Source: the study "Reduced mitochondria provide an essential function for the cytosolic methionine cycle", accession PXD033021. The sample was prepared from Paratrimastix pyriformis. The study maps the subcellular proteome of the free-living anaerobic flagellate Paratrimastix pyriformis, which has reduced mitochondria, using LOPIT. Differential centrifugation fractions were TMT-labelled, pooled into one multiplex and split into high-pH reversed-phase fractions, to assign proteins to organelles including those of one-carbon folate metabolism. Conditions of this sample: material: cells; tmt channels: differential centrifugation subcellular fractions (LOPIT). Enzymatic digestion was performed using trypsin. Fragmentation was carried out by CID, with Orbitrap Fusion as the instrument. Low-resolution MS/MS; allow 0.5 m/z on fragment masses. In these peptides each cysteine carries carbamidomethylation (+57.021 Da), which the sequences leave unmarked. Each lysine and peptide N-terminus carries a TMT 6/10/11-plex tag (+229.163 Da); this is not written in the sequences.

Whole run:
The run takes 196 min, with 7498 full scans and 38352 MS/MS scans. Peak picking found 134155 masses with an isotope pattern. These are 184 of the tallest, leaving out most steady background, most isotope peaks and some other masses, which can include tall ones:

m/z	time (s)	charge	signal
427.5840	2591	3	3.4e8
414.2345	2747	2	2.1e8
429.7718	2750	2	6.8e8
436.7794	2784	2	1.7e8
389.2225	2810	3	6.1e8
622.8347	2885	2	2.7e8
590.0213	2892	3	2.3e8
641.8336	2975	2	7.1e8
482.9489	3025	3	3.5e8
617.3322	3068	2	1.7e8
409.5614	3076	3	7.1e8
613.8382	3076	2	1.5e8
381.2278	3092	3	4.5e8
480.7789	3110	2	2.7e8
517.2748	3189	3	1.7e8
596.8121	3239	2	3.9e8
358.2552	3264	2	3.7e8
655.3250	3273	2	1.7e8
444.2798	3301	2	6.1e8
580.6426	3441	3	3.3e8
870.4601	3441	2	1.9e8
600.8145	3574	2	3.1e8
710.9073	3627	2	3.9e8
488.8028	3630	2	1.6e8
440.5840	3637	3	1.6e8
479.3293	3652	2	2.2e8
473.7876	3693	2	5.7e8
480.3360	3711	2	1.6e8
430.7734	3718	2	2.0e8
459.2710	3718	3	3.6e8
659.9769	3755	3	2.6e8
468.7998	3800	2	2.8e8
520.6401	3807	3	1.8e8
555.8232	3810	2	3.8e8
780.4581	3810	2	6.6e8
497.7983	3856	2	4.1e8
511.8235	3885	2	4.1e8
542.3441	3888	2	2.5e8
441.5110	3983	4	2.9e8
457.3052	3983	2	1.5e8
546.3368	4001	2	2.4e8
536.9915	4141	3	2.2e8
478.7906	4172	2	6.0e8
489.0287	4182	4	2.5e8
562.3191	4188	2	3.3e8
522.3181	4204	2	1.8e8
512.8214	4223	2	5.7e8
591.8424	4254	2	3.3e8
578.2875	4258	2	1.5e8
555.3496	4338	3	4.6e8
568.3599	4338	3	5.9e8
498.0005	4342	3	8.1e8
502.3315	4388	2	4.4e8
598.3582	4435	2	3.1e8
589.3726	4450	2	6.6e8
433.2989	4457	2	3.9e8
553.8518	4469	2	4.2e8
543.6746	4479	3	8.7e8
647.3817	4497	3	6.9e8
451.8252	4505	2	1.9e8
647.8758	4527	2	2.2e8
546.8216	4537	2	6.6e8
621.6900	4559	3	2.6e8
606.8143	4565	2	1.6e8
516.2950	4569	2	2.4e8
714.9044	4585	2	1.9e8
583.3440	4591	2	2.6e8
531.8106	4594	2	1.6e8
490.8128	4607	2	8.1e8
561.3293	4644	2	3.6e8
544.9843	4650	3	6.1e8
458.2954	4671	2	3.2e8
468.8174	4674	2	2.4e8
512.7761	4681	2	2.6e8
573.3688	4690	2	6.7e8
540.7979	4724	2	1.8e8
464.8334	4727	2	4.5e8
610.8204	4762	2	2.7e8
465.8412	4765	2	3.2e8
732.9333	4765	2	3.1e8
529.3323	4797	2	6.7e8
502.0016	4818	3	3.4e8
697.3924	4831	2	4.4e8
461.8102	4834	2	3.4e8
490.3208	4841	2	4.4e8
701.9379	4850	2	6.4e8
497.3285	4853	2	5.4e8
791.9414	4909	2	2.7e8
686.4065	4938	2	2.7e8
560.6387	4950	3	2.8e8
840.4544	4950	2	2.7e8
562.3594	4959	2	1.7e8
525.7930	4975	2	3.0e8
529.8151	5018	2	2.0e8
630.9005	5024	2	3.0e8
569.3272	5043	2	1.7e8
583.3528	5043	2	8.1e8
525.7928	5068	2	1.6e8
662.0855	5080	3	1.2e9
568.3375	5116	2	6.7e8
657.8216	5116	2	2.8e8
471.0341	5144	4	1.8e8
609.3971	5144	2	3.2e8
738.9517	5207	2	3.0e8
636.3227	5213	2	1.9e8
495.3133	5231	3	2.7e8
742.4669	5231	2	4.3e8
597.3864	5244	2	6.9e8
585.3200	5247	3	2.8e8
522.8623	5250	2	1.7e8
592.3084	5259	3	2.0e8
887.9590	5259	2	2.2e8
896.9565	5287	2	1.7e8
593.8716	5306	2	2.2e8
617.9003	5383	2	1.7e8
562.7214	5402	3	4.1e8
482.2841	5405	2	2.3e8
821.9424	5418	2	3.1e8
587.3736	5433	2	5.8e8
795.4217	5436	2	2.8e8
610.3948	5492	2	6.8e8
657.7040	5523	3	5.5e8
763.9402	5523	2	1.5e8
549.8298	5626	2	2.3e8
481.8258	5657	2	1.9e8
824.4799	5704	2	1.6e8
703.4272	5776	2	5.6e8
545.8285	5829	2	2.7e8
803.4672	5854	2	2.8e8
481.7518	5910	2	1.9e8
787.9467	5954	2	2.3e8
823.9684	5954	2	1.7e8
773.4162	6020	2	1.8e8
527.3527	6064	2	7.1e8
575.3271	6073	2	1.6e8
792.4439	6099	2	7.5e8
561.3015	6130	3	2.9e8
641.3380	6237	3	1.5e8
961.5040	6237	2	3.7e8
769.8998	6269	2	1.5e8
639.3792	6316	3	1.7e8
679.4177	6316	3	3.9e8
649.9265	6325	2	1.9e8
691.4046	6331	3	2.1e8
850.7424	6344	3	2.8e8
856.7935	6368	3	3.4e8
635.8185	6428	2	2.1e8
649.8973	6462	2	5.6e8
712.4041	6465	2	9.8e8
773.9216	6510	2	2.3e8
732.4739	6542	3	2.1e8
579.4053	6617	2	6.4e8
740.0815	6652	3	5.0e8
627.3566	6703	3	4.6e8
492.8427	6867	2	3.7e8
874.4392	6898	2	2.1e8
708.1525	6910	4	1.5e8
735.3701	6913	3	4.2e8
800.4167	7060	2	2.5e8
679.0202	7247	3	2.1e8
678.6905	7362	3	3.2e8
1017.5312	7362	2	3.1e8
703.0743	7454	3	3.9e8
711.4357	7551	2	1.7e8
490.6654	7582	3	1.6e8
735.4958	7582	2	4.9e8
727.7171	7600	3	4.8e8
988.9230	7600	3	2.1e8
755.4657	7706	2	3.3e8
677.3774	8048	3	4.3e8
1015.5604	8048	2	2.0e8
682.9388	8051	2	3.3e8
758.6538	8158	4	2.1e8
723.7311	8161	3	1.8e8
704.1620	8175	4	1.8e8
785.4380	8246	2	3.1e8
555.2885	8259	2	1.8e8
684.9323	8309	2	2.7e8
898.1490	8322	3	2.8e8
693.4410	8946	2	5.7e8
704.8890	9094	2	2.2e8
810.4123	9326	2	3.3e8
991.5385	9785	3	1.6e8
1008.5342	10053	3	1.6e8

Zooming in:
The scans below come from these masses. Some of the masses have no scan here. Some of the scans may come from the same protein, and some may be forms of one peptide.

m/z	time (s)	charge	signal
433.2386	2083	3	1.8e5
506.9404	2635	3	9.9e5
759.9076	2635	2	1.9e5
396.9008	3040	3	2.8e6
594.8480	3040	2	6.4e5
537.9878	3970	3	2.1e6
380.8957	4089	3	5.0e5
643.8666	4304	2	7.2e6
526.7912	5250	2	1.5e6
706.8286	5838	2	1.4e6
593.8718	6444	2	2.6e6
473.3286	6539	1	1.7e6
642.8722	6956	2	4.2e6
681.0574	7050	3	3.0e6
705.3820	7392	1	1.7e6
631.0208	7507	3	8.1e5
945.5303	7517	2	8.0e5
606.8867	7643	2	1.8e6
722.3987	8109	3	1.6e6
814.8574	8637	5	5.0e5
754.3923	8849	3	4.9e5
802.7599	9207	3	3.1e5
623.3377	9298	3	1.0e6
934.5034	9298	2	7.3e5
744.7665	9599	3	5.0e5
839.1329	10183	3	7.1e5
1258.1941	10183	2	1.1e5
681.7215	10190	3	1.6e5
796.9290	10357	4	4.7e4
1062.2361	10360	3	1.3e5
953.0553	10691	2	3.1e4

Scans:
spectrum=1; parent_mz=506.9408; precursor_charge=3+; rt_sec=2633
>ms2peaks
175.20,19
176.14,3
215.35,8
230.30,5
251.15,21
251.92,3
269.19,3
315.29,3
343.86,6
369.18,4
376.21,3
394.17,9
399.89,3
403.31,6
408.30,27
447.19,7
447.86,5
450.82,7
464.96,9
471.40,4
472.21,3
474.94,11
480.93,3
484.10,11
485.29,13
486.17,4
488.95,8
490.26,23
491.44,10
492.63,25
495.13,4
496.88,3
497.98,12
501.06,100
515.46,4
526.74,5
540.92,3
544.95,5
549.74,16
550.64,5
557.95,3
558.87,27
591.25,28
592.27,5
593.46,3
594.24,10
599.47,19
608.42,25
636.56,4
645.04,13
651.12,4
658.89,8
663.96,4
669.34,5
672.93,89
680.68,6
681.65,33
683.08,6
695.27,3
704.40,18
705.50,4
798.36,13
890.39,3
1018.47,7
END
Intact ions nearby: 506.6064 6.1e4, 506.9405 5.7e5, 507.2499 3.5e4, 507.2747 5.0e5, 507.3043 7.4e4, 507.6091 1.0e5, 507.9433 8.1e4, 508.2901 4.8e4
Call: RDQGELTSVER
Confidence: firm
Protein: Phospholipase B-like (PAPYR_3919, A0ABQ8UKY2)
Annotation: 175.20 y1 +R, 403.31 y3 +VE, 490.26 y4 +S, 591.25 y5 +T, 704.40 y6 +L, 890.39 y8 +GE, 1018.47 y9 +Q, 251.15 b2^2+ +RD, 315.29 b3^2+ +Q, 464.96 b6^2+ +GEL, 515.46 b7^2+ +T, 608.42 b9^2+ +SV, 672.93 b10^2+ +E, 669.34 b4-NH3, 549.74 b8-H2O^2+, 599.47 b9-H2O^2+, 408.30 b5^2+ or y7-H2O^2+, 491.44 y4 isotope, 592.27 y5 isotope, 705.50 y6 isotope

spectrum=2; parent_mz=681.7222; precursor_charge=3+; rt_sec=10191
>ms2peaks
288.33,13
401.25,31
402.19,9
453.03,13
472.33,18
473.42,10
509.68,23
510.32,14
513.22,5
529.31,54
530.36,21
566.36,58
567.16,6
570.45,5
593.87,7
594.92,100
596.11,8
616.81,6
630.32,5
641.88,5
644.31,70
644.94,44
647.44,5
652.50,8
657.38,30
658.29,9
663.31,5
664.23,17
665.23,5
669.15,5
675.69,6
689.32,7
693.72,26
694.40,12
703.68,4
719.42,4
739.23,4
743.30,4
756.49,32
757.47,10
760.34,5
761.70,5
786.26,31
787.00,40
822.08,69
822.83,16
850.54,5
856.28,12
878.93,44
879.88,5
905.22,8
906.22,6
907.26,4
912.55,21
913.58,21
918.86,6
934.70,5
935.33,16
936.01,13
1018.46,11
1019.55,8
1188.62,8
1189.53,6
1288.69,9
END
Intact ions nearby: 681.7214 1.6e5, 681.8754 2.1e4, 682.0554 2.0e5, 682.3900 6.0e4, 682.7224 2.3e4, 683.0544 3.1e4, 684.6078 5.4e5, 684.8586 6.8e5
Call: DALCTDLLGVVQGALLR
Confidence: firm
Protein: Ufm1-specific protease 2 (PAPYR_4349, A0ABQ8USA4)
Annotation: 288.33 y2 +LR, 401.25 y3 +L, 472.33 y4 +A, 657.38 y6 +QG, 756.49 y7 +V, 912.55 y9 +GV, 513.22 y10^2+ +L, 689.32 b4, 1018.46 b7 +TDL, 566.36 b8^2+ +L, 1188.62 b9 +G, 594.92 b9^2+, 644.31 b10^2+ +V, 693.72 b11^2+ +V, 786.26 b13^2+ +QG, 822.08 b14^2+ +A, 878.93 b15^2+ +L, 935.33 b16^2+ +L, 529.31 y5 or b3, 402.19 y3 isotope, 658.29 y6 isotope, 757.47 y7 isotope, 1019.55 b7 isotope, 1189.53 b9 isotope

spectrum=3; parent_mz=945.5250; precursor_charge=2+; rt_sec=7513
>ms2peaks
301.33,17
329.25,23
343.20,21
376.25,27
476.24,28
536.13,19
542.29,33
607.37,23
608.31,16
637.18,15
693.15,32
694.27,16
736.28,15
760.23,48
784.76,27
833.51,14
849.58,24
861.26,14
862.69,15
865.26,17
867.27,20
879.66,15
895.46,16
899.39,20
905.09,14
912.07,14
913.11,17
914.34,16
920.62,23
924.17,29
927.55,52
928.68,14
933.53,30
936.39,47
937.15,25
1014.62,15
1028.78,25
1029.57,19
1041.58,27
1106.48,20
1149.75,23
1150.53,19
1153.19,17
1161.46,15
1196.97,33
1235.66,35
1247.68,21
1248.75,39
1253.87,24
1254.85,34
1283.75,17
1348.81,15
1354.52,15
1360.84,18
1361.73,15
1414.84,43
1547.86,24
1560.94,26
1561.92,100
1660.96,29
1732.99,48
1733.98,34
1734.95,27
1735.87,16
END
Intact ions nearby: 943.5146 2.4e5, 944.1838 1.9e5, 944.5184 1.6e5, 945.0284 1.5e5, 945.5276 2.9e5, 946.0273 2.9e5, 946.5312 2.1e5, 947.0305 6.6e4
Call: IAQLEQELEACK
Confidence: firm
Protein: Uncharacterized protein (PAPYR_1518, A0ABQ8USN5)
Annotation: 376.25 y1 +K, 536.13 y2 +C, 607.37 y3 +A, 736.28 y4 +E, 849.58 y5 +L, 1106.48 y7 +QE, 1235.66 y8 +E, 1348.81 y9 +L, 1547.86 y11 +AQ, 343.20 b1 +I, 542.29 b3 +AQ, 1041.58 b7, 1283.75 b9 +LE, 895.46 b6-NH3, 936.39 prec-H2O^2+

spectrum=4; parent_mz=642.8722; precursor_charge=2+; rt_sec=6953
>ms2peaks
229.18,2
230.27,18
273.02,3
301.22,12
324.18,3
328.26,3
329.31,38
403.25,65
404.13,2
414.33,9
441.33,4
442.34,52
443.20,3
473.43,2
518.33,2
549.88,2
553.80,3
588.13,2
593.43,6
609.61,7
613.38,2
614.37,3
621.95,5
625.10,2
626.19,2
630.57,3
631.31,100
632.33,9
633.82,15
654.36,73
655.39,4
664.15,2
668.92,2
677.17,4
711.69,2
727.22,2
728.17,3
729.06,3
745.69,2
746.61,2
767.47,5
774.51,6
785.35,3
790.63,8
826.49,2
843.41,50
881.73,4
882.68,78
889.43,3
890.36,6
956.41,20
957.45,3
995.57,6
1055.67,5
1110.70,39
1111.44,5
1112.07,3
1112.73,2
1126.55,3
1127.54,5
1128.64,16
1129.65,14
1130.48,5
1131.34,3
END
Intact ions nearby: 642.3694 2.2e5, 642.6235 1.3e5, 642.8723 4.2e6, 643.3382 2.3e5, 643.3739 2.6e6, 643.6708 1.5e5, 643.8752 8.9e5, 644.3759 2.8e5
Call: VIPDLDLDR
Confidence: firm
Protein: Autophagy-related protein 7 (PAPYR_2520, A0ABQ8UU37)
Annotation: 403.25 y3 +LDR, 518.33 y4 +D, 631.31 y5 +L, 843.41 y7 +PD, 956.41 y8 +I, 329.31 b1 +V, 442.34 b2 +I, 654.36 b4 +PD, 767.47 b5 +L, 882.68 b6 +D, 995.57 b7 +L, 1110.70 b8 +D, 273.02 y2-NH3, 613.38 y5-H2O, 614.37 y5-NH3, 301.22 a1, 414.33 a2, 633.82 prec-H2O^2+, 404.13 y3 isotope, 443.20 b2 isotope, 632.33 y5 isotope, 655.39 b4 isotope, 957.45 y8 isotope

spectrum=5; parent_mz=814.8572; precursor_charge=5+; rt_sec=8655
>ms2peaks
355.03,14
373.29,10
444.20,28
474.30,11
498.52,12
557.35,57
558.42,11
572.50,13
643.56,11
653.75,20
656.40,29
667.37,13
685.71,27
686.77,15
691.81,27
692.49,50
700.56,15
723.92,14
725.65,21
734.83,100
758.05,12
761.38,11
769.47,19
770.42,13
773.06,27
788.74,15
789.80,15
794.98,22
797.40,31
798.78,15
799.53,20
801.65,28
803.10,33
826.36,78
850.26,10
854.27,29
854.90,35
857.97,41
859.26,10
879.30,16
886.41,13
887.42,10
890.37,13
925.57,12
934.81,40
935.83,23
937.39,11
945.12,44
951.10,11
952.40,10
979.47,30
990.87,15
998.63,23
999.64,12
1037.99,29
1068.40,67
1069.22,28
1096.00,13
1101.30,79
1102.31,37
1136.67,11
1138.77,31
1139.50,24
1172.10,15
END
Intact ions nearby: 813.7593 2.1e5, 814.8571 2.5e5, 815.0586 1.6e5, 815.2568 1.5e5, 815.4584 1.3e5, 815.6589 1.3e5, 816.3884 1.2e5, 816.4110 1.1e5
Call: unassigned

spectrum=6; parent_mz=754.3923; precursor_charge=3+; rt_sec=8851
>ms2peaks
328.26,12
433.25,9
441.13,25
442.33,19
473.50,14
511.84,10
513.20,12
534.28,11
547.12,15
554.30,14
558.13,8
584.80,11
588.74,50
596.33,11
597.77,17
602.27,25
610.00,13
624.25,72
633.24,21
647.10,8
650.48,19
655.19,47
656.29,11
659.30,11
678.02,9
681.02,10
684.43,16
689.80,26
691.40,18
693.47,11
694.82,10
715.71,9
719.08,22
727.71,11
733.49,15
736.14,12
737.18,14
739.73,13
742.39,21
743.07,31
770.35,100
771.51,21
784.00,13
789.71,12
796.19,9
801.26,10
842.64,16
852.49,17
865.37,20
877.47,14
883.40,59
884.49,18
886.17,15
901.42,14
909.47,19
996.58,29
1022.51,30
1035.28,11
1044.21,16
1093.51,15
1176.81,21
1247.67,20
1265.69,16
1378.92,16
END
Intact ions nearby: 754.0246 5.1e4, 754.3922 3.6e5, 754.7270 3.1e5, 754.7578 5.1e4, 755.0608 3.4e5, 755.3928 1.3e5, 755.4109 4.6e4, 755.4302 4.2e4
Call: unidentified

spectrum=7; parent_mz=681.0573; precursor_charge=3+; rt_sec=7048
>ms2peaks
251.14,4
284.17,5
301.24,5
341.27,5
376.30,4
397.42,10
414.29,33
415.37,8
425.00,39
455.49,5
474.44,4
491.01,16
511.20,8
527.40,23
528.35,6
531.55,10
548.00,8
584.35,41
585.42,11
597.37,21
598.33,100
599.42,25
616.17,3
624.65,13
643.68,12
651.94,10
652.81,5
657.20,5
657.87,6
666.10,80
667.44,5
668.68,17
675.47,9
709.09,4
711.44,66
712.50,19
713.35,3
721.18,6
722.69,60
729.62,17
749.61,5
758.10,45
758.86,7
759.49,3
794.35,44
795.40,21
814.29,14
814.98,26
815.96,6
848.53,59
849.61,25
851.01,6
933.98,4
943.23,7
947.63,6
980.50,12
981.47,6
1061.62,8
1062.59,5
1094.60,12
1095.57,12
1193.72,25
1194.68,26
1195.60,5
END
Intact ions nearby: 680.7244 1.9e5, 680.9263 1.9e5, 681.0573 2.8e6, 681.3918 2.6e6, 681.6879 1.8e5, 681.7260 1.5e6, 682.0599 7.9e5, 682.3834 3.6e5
Call: GPAEPLWNVHLAIPAAR
Confidence: firm
Protein: Ufm1-specific protease 2 (PAPYR_4349, A0ABQ8USA4)
Annotation: 414.29 y4, 527.40 y5 +I, 598.33 y6 +A, 711.44 y7 +L, 848.53 y8 +H, 425.00 y8^2+, 947.63 y9 +V, 474.44 y9^2+, 1061.62 y10 +N, 531.55 y10^2+, 624.65 y11^2+ +W, 729.62 y13^2+ +PL, 584.35 b4, 980.50 b7 +PLW, 491.01 b7^2+, 1094.60 b8 +N, 548.00 b8^2+, 1193.72 b9 +V, 597.37 b9^2+, 666.10 b10^2+ +H, 722.69 b11^2+ +L, 758.10 b12^2+ +A, 814.29 b13^2+ +I, 933.98 b16^2+ +PAA, 794.35 y14^2+ or b6, 675.47 prec-H2O^3+, 415.37 y4 isotope, 528.35 y5 isotope, 585.42 b4 isotope, 599.42 y6 isotope, 712.50 y7 isotope, 849.61 y8 isotope, 981.47 b7 isotope, 1062.59 y10 isotope

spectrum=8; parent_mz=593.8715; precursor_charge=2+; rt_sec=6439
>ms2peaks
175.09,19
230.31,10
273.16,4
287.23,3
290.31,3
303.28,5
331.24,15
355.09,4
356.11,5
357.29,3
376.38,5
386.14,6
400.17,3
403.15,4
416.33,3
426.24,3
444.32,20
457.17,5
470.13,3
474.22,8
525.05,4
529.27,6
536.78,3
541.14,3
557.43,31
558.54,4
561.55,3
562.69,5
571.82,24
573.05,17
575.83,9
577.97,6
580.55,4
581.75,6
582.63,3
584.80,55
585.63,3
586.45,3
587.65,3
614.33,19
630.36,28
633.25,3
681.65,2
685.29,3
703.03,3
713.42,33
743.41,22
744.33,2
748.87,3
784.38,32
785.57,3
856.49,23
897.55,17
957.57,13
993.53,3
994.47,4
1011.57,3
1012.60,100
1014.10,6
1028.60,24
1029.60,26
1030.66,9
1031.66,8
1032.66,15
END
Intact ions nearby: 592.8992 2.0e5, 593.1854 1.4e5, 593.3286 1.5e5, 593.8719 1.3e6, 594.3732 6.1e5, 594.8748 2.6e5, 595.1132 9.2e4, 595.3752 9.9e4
Call: TLLGVALDR
Confidence: firm
Protein: Ufm1-specific protease 2 (PAPYR_4349, A0ABQ8USA4)
Annotation: 175.09 y1 +R, 403.15 y3 +LD, 474.22 y4 +A, 287.23 y5^2+ +V, 630.36 y6 +G, 743.41 y7 +L, 856.49 y8 +L, 331.24 b1 +T, 444.32 b2 +L, 557.43 b3 +L, 614.33 b4 +G, 713.42 b5 +V, 784.38 b6 +A, 897.55 b7 +L, 1012.60 b8 +D, 273.16 y2-NH3, 386.14 y3-NH3, 457.17 y4-NH3, 426.24 b2-H2O, 303.28 a1, 416.33 a2, 529.27 a3, 584.80 prec-H2O^2+, 558.54 b3 isotope, 744.33 y7 isotope, 785.57 b6 isotope

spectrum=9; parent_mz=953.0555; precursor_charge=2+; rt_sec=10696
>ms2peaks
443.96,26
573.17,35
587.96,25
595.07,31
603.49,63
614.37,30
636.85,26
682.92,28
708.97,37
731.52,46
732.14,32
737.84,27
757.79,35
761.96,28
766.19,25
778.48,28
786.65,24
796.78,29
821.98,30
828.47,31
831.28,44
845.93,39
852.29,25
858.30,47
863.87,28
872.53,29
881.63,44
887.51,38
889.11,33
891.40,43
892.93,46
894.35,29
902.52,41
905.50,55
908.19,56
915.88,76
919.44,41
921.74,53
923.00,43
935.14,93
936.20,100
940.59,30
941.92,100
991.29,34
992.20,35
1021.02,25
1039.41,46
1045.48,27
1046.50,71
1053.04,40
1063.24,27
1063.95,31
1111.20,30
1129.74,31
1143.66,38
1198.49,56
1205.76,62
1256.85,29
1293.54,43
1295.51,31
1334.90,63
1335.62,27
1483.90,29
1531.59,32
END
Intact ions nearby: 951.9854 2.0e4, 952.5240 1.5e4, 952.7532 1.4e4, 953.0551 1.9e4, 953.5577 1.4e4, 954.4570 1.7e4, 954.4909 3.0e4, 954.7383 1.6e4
Call: not identified

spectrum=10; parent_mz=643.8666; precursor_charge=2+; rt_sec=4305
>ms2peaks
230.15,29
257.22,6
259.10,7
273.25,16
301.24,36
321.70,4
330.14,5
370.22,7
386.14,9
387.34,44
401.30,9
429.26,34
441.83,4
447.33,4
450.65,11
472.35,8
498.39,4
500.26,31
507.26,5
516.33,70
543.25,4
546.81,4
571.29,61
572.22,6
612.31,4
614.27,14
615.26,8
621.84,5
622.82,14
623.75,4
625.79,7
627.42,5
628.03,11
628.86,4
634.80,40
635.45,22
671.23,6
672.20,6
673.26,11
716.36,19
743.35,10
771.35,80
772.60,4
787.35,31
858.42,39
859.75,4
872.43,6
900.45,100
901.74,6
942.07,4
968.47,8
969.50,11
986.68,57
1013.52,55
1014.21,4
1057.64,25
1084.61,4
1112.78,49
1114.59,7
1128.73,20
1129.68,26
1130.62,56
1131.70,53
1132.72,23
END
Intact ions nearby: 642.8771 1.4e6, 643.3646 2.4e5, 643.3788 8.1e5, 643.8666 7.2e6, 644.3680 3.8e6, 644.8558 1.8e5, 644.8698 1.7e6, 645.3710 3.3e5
Call: AQAAAEELVR
Confidence: firm
Protein: Autophagy-related protein 7 (PAPYR_2520, A0ABQ8UU37)
Annotation: 387.34 y3 +LVR, 516.33 y4 +E, 716.36 y6 +AE, 787.35 y7 +A, 858.42 y8 +A, 986.68 y9 +Q, 301.24 b1 +A, 429.26 b2 +Q, 500.26 b3 +A, 571.29 b4 +A, 771.35 b6 +AE, 900.45 b7 +E, 1013.52 b8 +L, 257.22 y2-NH3, 370.22 y3-NH3, 627.42 y5-H2O, 968.47 y9-H2O, 969.50 y9-NH3, 273.25 a1, 401.30 a2, 472.35 a3, 543.25 a4, 743.35 a6, 872.43 a7, 1084.61 a9, 634.80 prec-H2O^2+, 572.22 b4 isotope

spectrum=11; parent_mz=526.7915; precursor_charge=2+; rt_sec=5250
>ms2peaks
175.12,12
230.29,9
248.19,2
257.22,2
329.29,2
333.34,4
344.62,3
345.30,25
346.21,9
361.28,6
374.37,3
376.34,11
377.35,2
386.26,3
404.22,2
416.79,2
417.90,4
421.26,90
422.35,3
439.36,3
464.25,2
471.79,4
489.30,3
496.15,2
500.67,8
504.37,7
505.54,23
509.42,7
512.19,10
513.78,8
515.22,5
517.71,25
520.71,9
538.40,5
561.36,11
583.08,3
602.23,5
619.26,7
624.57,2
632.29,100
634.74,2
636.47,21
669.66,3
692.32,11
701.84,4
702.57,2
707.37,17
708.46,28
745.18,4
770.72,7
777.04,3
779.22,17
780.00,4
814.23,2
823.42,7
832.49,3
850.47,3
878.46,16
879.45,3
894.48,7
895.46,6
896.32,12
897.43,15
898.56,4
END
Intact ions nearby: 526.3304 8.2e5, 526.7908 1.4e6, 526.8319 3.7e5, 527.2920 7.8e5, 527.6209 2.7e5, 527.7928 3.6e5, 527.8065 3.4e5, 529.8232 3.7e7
Call: MGVDFVR
Confidence: firm
Protein: Nickel-dependent lactate racemase (PAPYR_8454, A0ABQ8UAL0)
Annotation: 175.12 y1 +R, 421.26 y3 +FV, 692.32 y6 +GVD, 361.28 b1 +M, 632.29 b4 +GVD, 878.46 b6 +FV, 257.22 y2-NH3, 404.22 y3-NH3, 489.30 a3, 850.47 a6, 517.71 prec-H2O^2+, 422.35 y3 isotope, 879.45 b6 isotope

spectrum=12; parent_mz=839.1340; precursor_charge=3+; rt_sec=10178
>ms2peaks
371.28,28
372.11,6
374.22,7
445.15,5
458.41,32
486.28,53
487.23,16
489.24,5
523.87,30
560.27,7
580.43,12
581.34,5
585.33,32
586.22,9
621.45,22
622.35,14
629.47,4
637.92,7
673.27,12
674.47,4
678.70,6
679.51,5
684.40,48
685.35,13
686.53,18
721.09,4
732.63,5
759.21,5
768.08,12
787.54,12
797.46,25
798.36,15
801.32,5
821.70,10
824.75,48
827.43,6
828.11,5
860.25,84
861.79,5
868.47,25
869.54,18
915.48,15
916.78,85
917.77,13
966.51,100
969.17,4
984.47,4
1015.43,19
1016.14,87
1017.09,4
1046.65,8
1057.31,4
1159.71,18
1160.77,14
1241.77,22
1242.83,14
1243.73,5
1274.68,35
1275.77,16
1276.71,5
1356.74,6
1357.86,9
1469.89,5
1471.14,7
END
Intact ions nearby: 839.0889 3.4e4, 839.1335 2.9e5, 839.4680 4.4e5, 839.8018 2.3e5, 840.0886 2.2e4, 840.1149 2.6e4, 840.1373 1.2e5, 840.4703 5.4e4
Call: TQTLNQMLDPYLAIVVDPVR
Confidence: firm
Protein: COP9 signalosome complex subunit 5 (PAPYR_10535, A0ABQ8U5U2)
Annotation: 371.28 y3 +PVR, 486.28 y4 +D, 585.33 y5 +V, 684.40 y6 +V, 797.46 y7 +I, 868.47 y8 +A, 1241.77 y11 +PYL, 621.45 y11^2+, 1356.74 y12 +D, 1469.89 y13 +L, 560.27 b3 +TQT, 673.27 b4 +L, 787.54 b5 +N, 915.48 b6 +Q, 458.41 b6^2+, 1046.65 b7 +M, 523.87 b7^2+, 1159.71 b8 +L, 580.43 b8^2+, 1274.68 b9 +D, 686.53 b10^2+ +P, 768.08 b11^2+ +Y, 824.75 b12^2+ +L, 860.25 b13^2+ +A, 916.78 b14^2+ +I, 966.51 b15^2+ +V, 1015.43 b16^2+ +V, 372.11 y3 isotope, 487.23 y4 isotope, 586.22 y5 isotope, 674.47 b4 isotope, 685.35 y6 isotope, 798.36 y7 isotope, 869.54 y8 isotope, 1160.77 b8 isotope, 1242.83 y11 isotope, 1275.77 b9 isotope

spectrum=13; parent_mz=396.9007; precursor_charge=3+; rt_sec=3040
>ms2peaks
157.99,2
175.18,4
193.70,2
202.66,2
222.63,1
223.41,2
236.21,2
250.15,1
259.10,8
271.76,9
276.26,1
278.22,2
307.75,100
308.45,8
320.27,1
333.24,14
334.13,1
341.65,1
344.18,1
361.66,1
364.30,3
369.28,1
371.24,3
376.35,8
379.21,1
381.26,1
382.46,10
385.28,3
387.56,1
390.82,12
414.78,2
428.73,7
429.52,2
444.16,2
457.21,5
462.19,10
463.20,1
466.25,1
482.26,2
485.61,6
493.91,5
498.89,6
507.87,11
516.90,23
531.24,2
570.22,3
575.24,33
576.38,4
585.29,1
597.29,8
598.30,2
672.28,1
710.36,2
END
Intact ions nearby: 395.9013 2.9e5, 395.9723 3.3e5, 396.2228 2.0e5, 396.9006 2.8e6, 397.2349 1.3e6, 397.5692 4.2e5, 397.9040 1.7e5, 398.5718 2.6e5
Call: RLDIEGTR
Confidence: firm
Protein: Amphiphysin (PAPYR_6733, A0ABQ8UEJ8)
Annotation: 175.18 y1 +R, 333.24 y3 +GT, 462.19 y4 +E, 575.24 y5 +I, 193.70 b1^2+ +R, 307.75 b3^2+ +LD, 364.30 b4^2+ +I, 428.73 b5^2+ +E, 457.21 b6^2+ +G, 507.87 b7^2+ +T, 259.10 y2-NH3, 444.16 y4-H2O, 597.29 b3-NH3, 710.36 b4-NH3, 498.89 b7-H2O^2+, 390.82 prec-H2O^3+, 463.20 y4 isotope, 576.38 y5 isotope, 598.30 b3-NH3 isotope

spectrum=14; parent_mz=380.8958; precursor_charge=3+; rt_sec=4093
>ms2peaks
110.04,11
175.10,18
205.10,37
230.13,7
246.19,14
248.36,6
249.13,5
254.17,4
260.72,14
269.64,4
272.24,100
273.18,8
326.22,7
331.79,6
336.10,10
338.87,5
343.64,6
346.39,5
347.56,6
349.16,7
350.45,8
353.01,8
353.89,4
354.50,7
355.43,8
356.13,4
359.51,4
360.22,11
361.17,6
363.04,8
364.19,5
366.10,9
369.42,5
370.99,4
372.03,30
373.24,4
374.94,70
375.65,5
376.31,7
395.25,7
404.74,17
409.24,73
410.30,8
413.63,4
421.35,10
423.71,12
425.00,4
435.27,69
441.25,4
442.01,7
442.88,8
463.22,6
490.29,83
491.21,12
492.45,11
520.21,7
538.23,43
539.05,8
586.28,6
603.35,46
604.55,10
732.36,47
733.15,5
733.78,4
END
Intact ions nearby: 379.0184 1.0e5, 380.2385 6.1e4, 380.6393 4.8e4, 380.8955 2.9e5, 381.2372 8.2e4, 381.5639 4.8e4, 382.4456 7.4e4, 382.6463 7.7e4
Call: FLLEHPR
Confidence: firm
Protein: Potassium transporter (PAPYR_5018, A0ABQ8UL57)
Annotation: 175.10 y1 +R, 272.24 y2 +P, 409.24 y3 +H, 205.10 y3^2+, 538.23 y4 +E, 269.64 y4^2+, 326.22 y5^2+ +L, 490.29 b2 +FL, 603.35 b3 +L, 732.36 b4 +E, 435.27 b5^2+ +H, 254.17 y2-H2O, 260.72 y4-H2O^2+, 374.94 prec-H2O^3+, 110.04 immonium H, 410.30 y3 isotope, 491.21 b2 isotope, 539.05 y4 isotope, 604.55 b3 isotope

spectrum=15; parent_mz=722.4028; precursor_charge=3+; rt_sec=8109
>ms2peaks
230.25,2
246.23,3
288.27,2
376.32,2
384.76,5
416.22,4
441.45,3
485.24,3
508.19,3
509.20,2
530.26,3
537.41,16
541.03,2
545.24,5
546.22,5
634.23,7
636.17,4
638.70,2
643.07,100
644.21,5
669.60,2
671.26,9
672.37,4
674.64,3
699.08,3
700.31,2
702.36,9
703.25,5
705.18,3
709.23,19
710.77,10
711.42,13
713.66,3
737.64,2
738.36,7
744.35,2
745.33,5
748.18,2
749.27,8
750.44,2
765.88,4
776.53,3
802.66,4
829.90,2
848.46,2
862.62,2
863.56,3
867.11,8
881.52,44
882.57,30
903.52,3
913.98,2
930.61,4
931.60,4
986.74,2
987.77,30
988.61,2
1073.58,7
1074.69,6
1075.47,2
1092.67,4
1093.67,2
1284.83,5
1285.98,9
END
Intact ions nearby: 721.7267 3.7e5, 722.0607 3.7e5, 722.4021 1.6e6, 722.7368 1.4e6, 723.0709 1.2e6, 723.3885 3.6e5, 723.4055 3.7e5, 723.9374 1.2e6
Call: GVVEGPLPNPNLLQFDAR
Confidence: firm
Protein: Phospholipid-transporting ATPase (PAPYR_2665, A0ABQ8URX3)
Annotation: 246.23 y2 +AR, 508.19 y4 +FD, 636.17 y5 +Q, 749.27 y6 +L, 1073.58 y9 +PNL, 537.41 y9^2+, 1284.83 y11 +PN, 643.07 y11^2+, 776.53 y14^2+ +GPL, 485.24 b3 +GVV, 671.26 b5 +EG, 881.52 b7 +PL, 1092.67 b9 +PN, 709.23 b12^2+ +PNL, 863.56 b7-H2O, 672.37 b5 isotope, 882.57 b7 isotope, 1093.67 b9 isotope

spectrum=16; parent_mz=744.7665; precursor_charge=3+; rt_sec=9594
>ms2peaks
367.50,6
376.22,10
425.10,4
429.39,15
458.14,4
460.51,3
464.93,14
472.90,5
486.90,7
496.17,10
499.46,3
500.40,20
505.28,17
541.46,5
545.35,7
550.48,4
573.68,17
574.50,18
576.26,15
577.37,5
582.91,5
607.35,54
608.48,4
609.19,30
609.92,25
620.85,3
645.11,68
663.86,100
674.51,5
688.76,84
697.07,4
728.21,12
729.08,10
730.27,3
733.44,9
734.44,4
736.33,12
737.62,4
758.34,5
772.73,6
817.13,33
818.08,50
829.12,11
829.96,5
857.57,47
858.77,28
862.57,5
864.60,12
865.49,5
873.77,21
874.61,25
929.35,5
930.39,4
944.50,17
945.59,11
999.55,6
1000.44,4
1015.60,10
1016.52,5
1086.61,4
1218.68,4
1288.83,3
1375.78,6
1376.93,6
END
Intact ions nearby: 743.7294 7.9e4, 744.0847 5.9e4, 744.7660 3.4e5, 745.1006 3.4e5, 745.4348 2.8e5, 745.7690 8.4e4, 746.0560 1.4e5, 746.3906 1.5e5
Call: GALMGVLGAFAASPALAEK
Confidence: firm
Protein: Nuclear pore complex protein (PAPYR_5333, A0ABQ8UJ38)
Annotation: 376.22 y1 +K, 505.28 y2 +E, 576.26 y3 +A, 857.57 y6 +PAL, 429.39 y6^2+, 944.50 y7 +S, 472.90 y7^2+, 1015.60 y8 +A, 1086.61 y9 +A, 758.34 b6, 464.93 b8^2+ +LG, 999.55 b9 +A, 500.40 b9^2+, 573.68 b10^2+ +F, 1288.83 b12 +AA, 645.11 b12^2+, 1375.78 b13 +S, 688.76 b13^2+, 829.12 b16^2+ +PAL, 864.60 b17^2+ +A, 577.37 y3 isotope, 858.77 y6 isotope, 945.59 y7 isotope, 1000.44 b9 isotope, 1016.52 y8 isotope, 1376.93 b13 isotope

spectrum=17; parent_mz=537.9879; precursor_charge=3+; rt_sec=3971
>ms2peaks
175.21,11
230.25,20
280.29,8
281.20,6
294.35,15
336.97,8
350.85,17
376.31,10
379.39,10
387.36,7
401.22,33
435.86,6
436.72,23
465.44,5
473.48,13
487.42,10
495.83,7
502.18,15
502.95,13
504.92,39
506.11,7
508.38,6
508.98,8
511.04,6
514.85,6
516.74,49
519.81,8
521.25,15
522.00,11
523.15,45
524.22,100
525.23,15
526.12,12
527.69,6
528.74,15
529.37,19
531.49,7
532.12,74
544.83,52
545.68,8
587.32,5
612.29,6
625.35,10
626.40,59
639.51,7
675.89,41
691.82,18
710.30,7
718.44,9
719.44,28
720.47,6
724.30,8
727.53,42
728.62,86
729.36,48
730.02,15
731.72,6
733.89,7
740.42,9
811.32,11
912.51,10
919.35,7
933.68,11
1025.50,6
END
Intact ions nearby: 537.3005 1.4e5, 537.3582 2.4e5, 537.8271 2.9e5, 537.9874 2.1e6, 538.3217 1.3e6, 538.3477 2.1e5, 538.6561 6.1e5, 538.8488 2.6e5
Call: KLTATDYVSR
Confidence: firm
Protein: Ubiquitin-like domain-containing protein (PAPYR_2218, A0ABQ8UPV4)
Annotation: 175.21 y1 +R, 524.22 y4 +YVS, 639.51 y5 +D, 740.42 y6 +T, 811.32 y7 +A, 912.51 y8 +T, 1025.50 y9 +L, 587.32 b1 +K, 294.35 b1^2+, 350.85 b2^2+ +L, 401.22 b3^2+ +T, 436.72 b4^2+ +A, 487.42 b5^2+ +T, 544.83 b6^2+ +D, 626.40 b7^2+ +Y, 675.89 b8^2+ +V, 719.44 b9^2+ +S, 532.12 prec-H2O^3+, 525.23 y4 isotope

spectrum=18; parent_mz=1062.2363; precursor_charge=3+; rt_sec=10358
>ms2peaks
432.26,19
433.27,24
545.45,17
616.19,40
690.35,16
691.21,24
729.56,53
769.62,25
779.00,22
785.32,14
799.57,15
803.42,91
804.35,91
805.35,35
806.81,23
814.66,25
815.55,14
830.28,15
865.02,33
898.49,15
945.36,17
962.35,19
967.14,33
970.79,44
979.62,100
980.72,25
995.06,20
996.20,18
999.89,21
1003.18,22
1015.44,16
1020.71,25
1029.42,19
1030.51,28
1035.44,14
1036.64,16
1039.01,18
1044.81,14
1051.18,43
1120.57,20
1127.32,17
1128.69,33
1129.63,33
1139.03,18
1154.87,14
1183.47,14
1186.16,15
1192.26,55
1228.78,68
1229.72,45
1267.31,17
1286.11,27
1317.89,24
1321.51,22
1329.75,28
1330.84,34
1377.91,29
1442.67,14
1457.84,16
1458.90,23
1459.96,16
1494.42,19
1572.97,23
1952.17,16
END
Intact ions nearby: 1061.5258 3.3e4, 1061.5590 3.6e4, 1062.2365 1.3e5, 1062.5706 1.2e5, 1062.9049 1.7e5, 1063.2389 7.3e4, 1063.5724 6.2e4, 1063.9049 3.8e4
Call: EALFIPVEPFAQGVQTPECLLALEQR
Confidence: firm
Protein: Nickel-dependent lactate racemase (PAPYR_8454, A0ABQ8UAL0)
Annotation: 432.26 y3 +EQR, 545.45 y4 +L, 616.19 y5 +A, 729.56 y6 +L, 1329.75 y11, 1457.84 y12 +Q, 779.00 y13^2+ +V, 1029.42 y18^2+, 690.35 b4, 803.42 b5 +I, 999.89 b7 +PV, 1128.69 b8 +E, 1228.78 y10 or b20^2+

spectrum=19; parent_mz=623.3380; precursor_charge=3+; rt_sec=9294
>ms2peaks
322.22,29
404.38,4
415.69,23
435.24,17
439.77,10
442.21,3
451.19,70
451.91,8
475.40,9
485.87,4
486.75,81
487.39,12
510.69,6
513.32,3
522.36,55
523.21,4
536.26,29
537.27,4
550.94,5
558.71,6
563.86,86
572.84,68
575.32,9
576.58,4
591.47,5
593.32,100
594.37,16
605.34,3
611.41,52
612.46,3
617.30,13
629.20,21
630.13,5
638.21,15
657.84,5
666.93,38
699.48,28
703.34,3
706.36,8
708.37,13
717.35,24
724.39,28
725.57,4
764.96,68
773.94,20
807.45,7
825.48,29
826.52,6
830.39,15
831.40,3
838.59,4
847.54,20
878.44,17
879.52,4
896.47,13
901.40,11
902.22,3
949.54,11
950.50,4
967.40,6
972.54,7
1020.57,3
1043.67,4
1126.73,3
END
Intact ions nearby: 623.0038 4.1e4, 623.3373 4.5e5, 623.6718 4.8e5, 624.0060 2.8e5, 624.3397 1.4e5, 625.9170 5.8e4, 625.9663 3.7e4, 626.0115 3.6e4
Call: LVAADMAAATMGTIFR
Confidence: firm
Protein: Ufm1-specific protease 2 (PAPYR_4349, A0ABQ8USA4)
Annotation: 322.22 y2 +FR, 435.24 y3 +I, 536.26 y4 +T, 593.32 y5 +G, 724.39 y6 +M, 825.48 y7 +T, 896.47 y8 +A, 967.40 y9 +A, 442.21 b2 +LV, 513.32 b3 +A, 699.48 b5 +AD, 830.39 b6 +M, 415.69 b6^2+, 901.40 b7 +A, 972.54 b8 +A, 486.75 b8^2+, 1043.67 b9 +A, 522.36 b9^2+, 572.84 b10^2+ +T, 638.21 b11^2+ +M, 666.93 b12^2+ +G, 717.35 b13^2+ +T, 773.94 b14^2+ +I, 847.54 b15^2+ +F, 575.32 y5-H2O, 706.36 y6-H2O, 807.45 y7-H2O, 878.44 y8-H2O, 439.77 y8-H2O^2+, 475.40 y9-H2O^2+, 1020.57 y10-H2O, 563.86 b10-H2O^2+, 657.84 b12-H2O^2+, 708.37 b13-H2O^2+, 764.96 b14-H2O^2+, 617.30 prec-H2O^3+, 537.27 y4 isotope, 594.37 y5 isotope, 725.57 y6 isotope, 826.52 y7 isotope, 831.40 b6 isotope, 879.52 y8-H2O isotope, 902.22 b7 isotope

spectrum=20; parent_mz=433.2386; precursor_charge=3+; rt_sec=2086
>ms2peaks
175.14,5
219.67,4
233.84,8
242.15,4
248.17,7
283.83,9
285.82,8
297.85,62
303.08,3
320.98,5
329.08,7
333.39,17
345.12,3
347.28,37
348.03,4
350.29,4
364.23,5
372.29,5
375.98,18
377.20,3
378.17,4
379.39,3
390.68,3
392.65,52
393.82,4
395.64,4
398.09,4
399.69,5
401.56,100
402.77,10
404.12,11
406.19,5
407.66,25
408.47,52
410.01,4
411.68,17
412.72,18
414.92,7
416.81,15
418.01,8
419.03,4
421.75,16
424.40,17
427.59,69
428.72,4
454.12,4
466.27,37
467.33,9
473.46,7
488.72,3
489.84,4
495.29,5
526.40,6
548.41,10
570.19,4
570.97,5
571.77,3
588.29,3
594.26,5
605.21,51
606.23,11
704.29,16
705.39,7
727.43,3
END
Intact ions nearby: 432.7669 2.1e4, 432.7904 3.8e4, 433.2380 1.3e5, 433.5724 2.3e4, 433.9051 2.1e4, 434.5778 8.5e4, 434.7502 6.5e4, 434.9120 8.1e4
Call: no confident match

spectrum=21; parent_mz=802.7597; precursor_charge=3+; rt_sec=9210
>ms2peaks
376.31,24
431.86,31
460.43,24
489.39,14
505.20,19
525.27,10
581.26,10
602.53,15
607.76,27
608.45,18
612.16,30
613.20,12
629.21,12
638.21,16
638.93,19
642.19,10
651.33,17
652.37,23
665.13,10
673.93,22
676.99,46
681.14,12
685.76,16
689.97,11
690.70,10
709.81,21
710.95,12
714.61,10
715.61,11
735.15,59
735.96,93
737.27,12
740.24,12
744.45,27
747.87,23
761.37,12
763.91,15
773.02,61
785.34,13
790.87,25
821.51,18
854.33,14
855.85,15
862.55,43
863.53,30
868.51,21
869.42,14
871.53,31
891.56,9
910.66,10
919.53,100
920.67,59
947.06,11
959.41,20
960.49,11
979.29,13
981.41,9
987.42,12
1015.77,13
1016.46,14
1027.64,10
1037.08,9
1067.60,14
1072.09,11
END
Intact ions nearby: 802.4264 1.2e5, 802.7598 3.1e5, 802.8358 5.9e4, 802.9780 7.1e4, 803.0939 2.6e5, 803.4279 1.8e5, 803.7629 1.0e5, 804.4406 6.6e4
Call: MIACNTFFSSVGPIFEK
Confidence: good
Protein: Amphiphysin (PAPYR_6733, A0ABQ8UEJ8)
Annotation: 376.31 y1 +K, 505.20 y2 +E, 652.37 y3 +F, 862.55 y5 +PI, 431.86 y5^2+, 919.53 y6 +G, 460.43 y6^2+, 1067.60 b7, 607.76 b8^2+ +F, 651.33 b9^2+ +S, 773.02 b12^2+ +SVG, 821.51 b13^2+ +P, 863.53 y5 isotope, 920.67 y6 isotope

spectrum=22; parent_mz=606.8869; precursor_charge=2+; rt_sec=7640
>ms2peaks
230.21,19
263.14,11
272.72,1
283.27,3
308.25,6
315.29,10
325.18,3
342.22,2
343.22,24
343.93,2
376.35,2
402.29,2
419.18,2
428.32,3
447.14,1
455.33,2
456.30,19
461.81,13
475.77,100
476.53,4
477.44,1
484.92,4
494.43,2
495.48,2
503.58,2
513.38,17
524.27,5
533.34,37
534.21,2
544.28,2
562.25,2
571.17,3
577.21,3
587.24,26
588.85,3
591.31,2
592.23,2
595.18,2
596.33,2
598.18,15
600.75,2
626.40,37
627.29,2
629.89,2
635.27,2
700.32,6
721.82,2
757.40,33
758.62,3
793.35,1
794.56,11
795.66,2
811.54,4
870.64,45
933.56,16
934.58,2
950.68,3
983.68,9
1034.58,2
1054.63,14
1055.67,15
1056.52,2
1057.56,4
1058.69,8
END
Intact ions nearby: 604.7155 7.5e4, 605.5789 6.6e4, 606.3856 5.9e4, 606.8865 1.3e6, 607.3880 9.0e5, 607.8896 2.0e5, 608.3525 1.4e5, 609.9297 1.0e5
Call: LLGLPARPF
Confidence: firm
Protein: Ufm1-specific protease 2 (PAPYR_4349, A0ABQ8USA4)
Annotation: 263.14 y2 +PF, 419.18 y3 +R, 587.24 y5 +PA, 700.32 y6 +L, 757.40 y7 +G, 870.64 y8 +L, 343.22 b1 +L, 456.30 b2 +L, 513.38 b3 +G, 626.40 b4 +L, 794.56 b6 +PA, 950.68 b7 +R, 475.77 b7^2+, 524.27 b8^2+ +P, 402.29 y3-NH3, 933.56 b7-NH3, 315.29 a1, 428.32 a2, 598.18 prec-H2O^2+, 627.29 b4 isotope, 795.66 b6 isotope, 934.58 b7-NH3 isotope

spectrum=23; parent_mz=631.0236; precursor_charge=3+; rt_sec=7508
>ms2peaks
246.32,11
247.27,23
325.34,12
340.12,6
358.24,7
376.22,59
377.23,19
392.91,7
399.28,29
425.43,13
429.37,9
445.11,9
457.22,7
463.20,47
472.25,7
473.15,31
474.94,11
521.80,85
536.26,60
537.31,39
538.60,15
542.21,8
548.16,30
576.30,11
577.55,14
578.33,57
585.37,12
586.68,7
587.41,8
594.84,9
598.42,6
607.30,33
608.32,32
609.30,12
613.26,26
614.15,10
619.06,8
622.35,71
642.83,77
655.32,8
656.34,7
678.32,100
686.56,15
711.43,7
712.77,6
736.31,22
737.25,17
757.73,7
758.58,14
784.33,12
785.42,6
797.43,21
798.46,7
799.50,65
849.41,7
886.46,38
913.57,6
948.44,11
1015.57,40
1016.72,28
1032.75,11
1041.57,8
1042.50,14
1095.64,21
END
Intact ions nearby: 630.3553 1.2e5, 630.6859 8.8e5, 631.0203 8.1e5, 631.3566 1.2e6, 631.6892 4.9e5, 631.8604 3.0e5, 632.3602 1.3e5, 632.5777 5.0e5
Compared with scan 3, the neutral mass is about 1.01 Da heavier. Shared peaks include that scan's b3, y1, y2, y3, y4 and y5.
Call: IAQLEQ(+0.98)ELEACK
Confidence: fair
Also possible: IAQ(+0.98)LEQELEACK - speculative
Protein: Uncharacterized protein (PAPYR_1518, A0ABQ8USN5)
Annotation, assuming the first: 376.22 y1 +K, 536.26 y2 +C, 607.30 y3 +A, 736.31 y4 +E, 849.41 y5 +L, 425.43 y5^2+, 619.06 y8^2+ +EQ(+0.98)E, 542.21 b3 +IAQ, 655.32 b4 +L, 784.33 b5 +E, 913.57 b6 +Q(+0.98), 457.22 b6^2+, 1042.50 b7 +E, 521.80 b7^2+, 578.33 b8^2+ +L, 642.83 b9^2+ +E, 678.32 b10^2+ +A, 758.58 b11^2+ +C, 358.24 y1-H2O, 377.23 y1 isotope, 785.42 b5 isotope

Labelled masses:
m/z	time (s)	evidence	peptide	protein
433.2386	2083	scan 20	not assigned	-
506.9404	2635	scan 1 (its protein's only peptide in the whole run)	RDQGELTSVER	Phospholipase B-like (A0ABQ8UKY2) (rests on one peptide)
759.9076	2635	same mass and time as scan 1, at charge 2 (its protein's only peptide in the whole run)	RDQGELTSVER	Phospholipase B-like (A0ABQ8UKY2) (rests on one peptide)
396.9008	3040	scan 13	RLDIEGTR	Amphiphysin (A0ABQ8UEJ8)
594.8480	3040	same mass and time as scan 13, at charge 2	RLDIEGTR	Amphiphysin (A0ABQ8UEJ8)
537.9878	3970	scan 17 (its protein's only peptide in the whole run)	KLTATDYVSR	Ubiquitin-like domain-containing protein (A0ABQ8UPV4) (rests on one peptide)
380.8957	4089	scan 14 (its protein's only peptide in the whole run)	FLLEHPR	Potassium transporter (A0ABQ8UL57) (rests on one peptide)
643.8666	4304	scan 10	AQAAAEELVR	Autophagy-related protein 7 (A0ABQ8UU37)
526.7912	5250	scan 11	MGVDFVR	Nickel-dependent lactate racemase (A0ABQ8UAL0)
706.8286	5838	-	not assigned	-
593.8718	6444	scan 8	TLLGVALDR	Ufm1-specific protease 2 (A0ABQ8USA4)
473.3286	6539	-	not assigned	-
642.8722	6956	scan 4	VIPDLDLDR	Autophagy-related protein 7 (A0ABQ8UU37)
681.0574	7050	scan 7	GPAEPLWNVHLAIPAAR	Ufm1-specific protease 2 (A0ABQ8USA4)
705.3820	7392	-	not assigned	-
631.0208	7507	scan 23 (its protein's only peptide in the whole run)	IAQLEQ(+0.98)ELEACK (uncertain)	Uncharacterized protein (A0ABQ8USN5) (rests on one peptide)
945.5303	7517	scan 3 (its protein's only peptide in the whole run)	IAQLEQELEACK	Uncharacterized protein (A0ABQ8USN5) (rests on one peptide)
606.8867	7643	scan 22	LLGLPARPF	Ufm1-specific protease 2 (A0ABQ8USA4)
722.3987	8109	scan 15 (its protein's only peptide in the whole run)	GVVEGPLPNPNLLQFDAR	Phospholipid-transporting ATPase (A0ABQ8URX3) (rests on one peptide)
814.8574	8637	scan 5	not assigned	-
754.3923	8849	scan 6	not assigned	-
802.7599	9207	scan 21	MIACNTFFSSVGPIFEK	Amphiphysin (A0ABQ8UEJ8)
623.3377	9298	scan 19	LVAADMAAATMGTIFR	Ufm1-specific protease 2 (A0ABQ8USA4)
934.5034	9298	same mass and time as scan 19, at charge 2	LVAADMAAATMGTIFR	Ufm1-specific protease 2 (A0ABQ8USA4)
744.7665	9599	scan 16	GALMGVLGAFAASPALAEK	Nuclear pore complex protein (A0ABQ8UJ38)
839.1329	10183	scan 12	TQTLNQMLDPYLAIVVDPVR	COP9 signalosome complex subunit 5 (A0ABQ8U5U2)
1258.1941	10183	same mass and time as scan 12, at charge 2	TQTLNQMLDPYLAIVVDPVR	COP9 signalosome complex subunit 5 (A0ABQ8U5U2)
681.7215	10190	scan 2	DALCTDLLGVVQGALLR	Ufm1-specific protease 2 (A0ABQ8USA4)
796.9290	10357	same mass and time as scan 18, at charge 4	EALFIPVEPFAQGVQTPECLLALEQR	Nickel-dependent lactate racemase (A0ABQ8UAL0)
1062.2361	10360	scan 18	EALFIPVEPFAQGVQTPECLLALEQR	Nickel-dependent lactate racemase (A0ABQ8UAL0)
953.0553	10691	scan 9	not assigned	-

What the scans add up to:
- Scans 2, 7, 8, 19 and 22: 5 peptides of Ufm1-specific protease 2 (PAPYR_4349, A0ABQ8USA4). These scans cover residues 159-174, 231-247, 315-323, 407-423 and 576-584 of its 639 residues.
- Scans 4 and 10: 2 peptides of Autophagy-related protein 7 (PAPYR_2520, A0ABQ8UU37). These scans cover residues 328-336 and 437-446 of its 727 residues.
- Scans 11 and 18: 2 peptides of Nickel-dependent lactate racemase (PAPYR_8454, A0ABQ8UAL0). These scans cover residues 272-278 and 406-431 of its 452 residues.
- Scans 13 and 21: 2 peptides of Amphiphysin (PAPYR_6733, A0ABQ8UEJ8). These scans cover residues 45-52 and 208-224 of its 738 residues.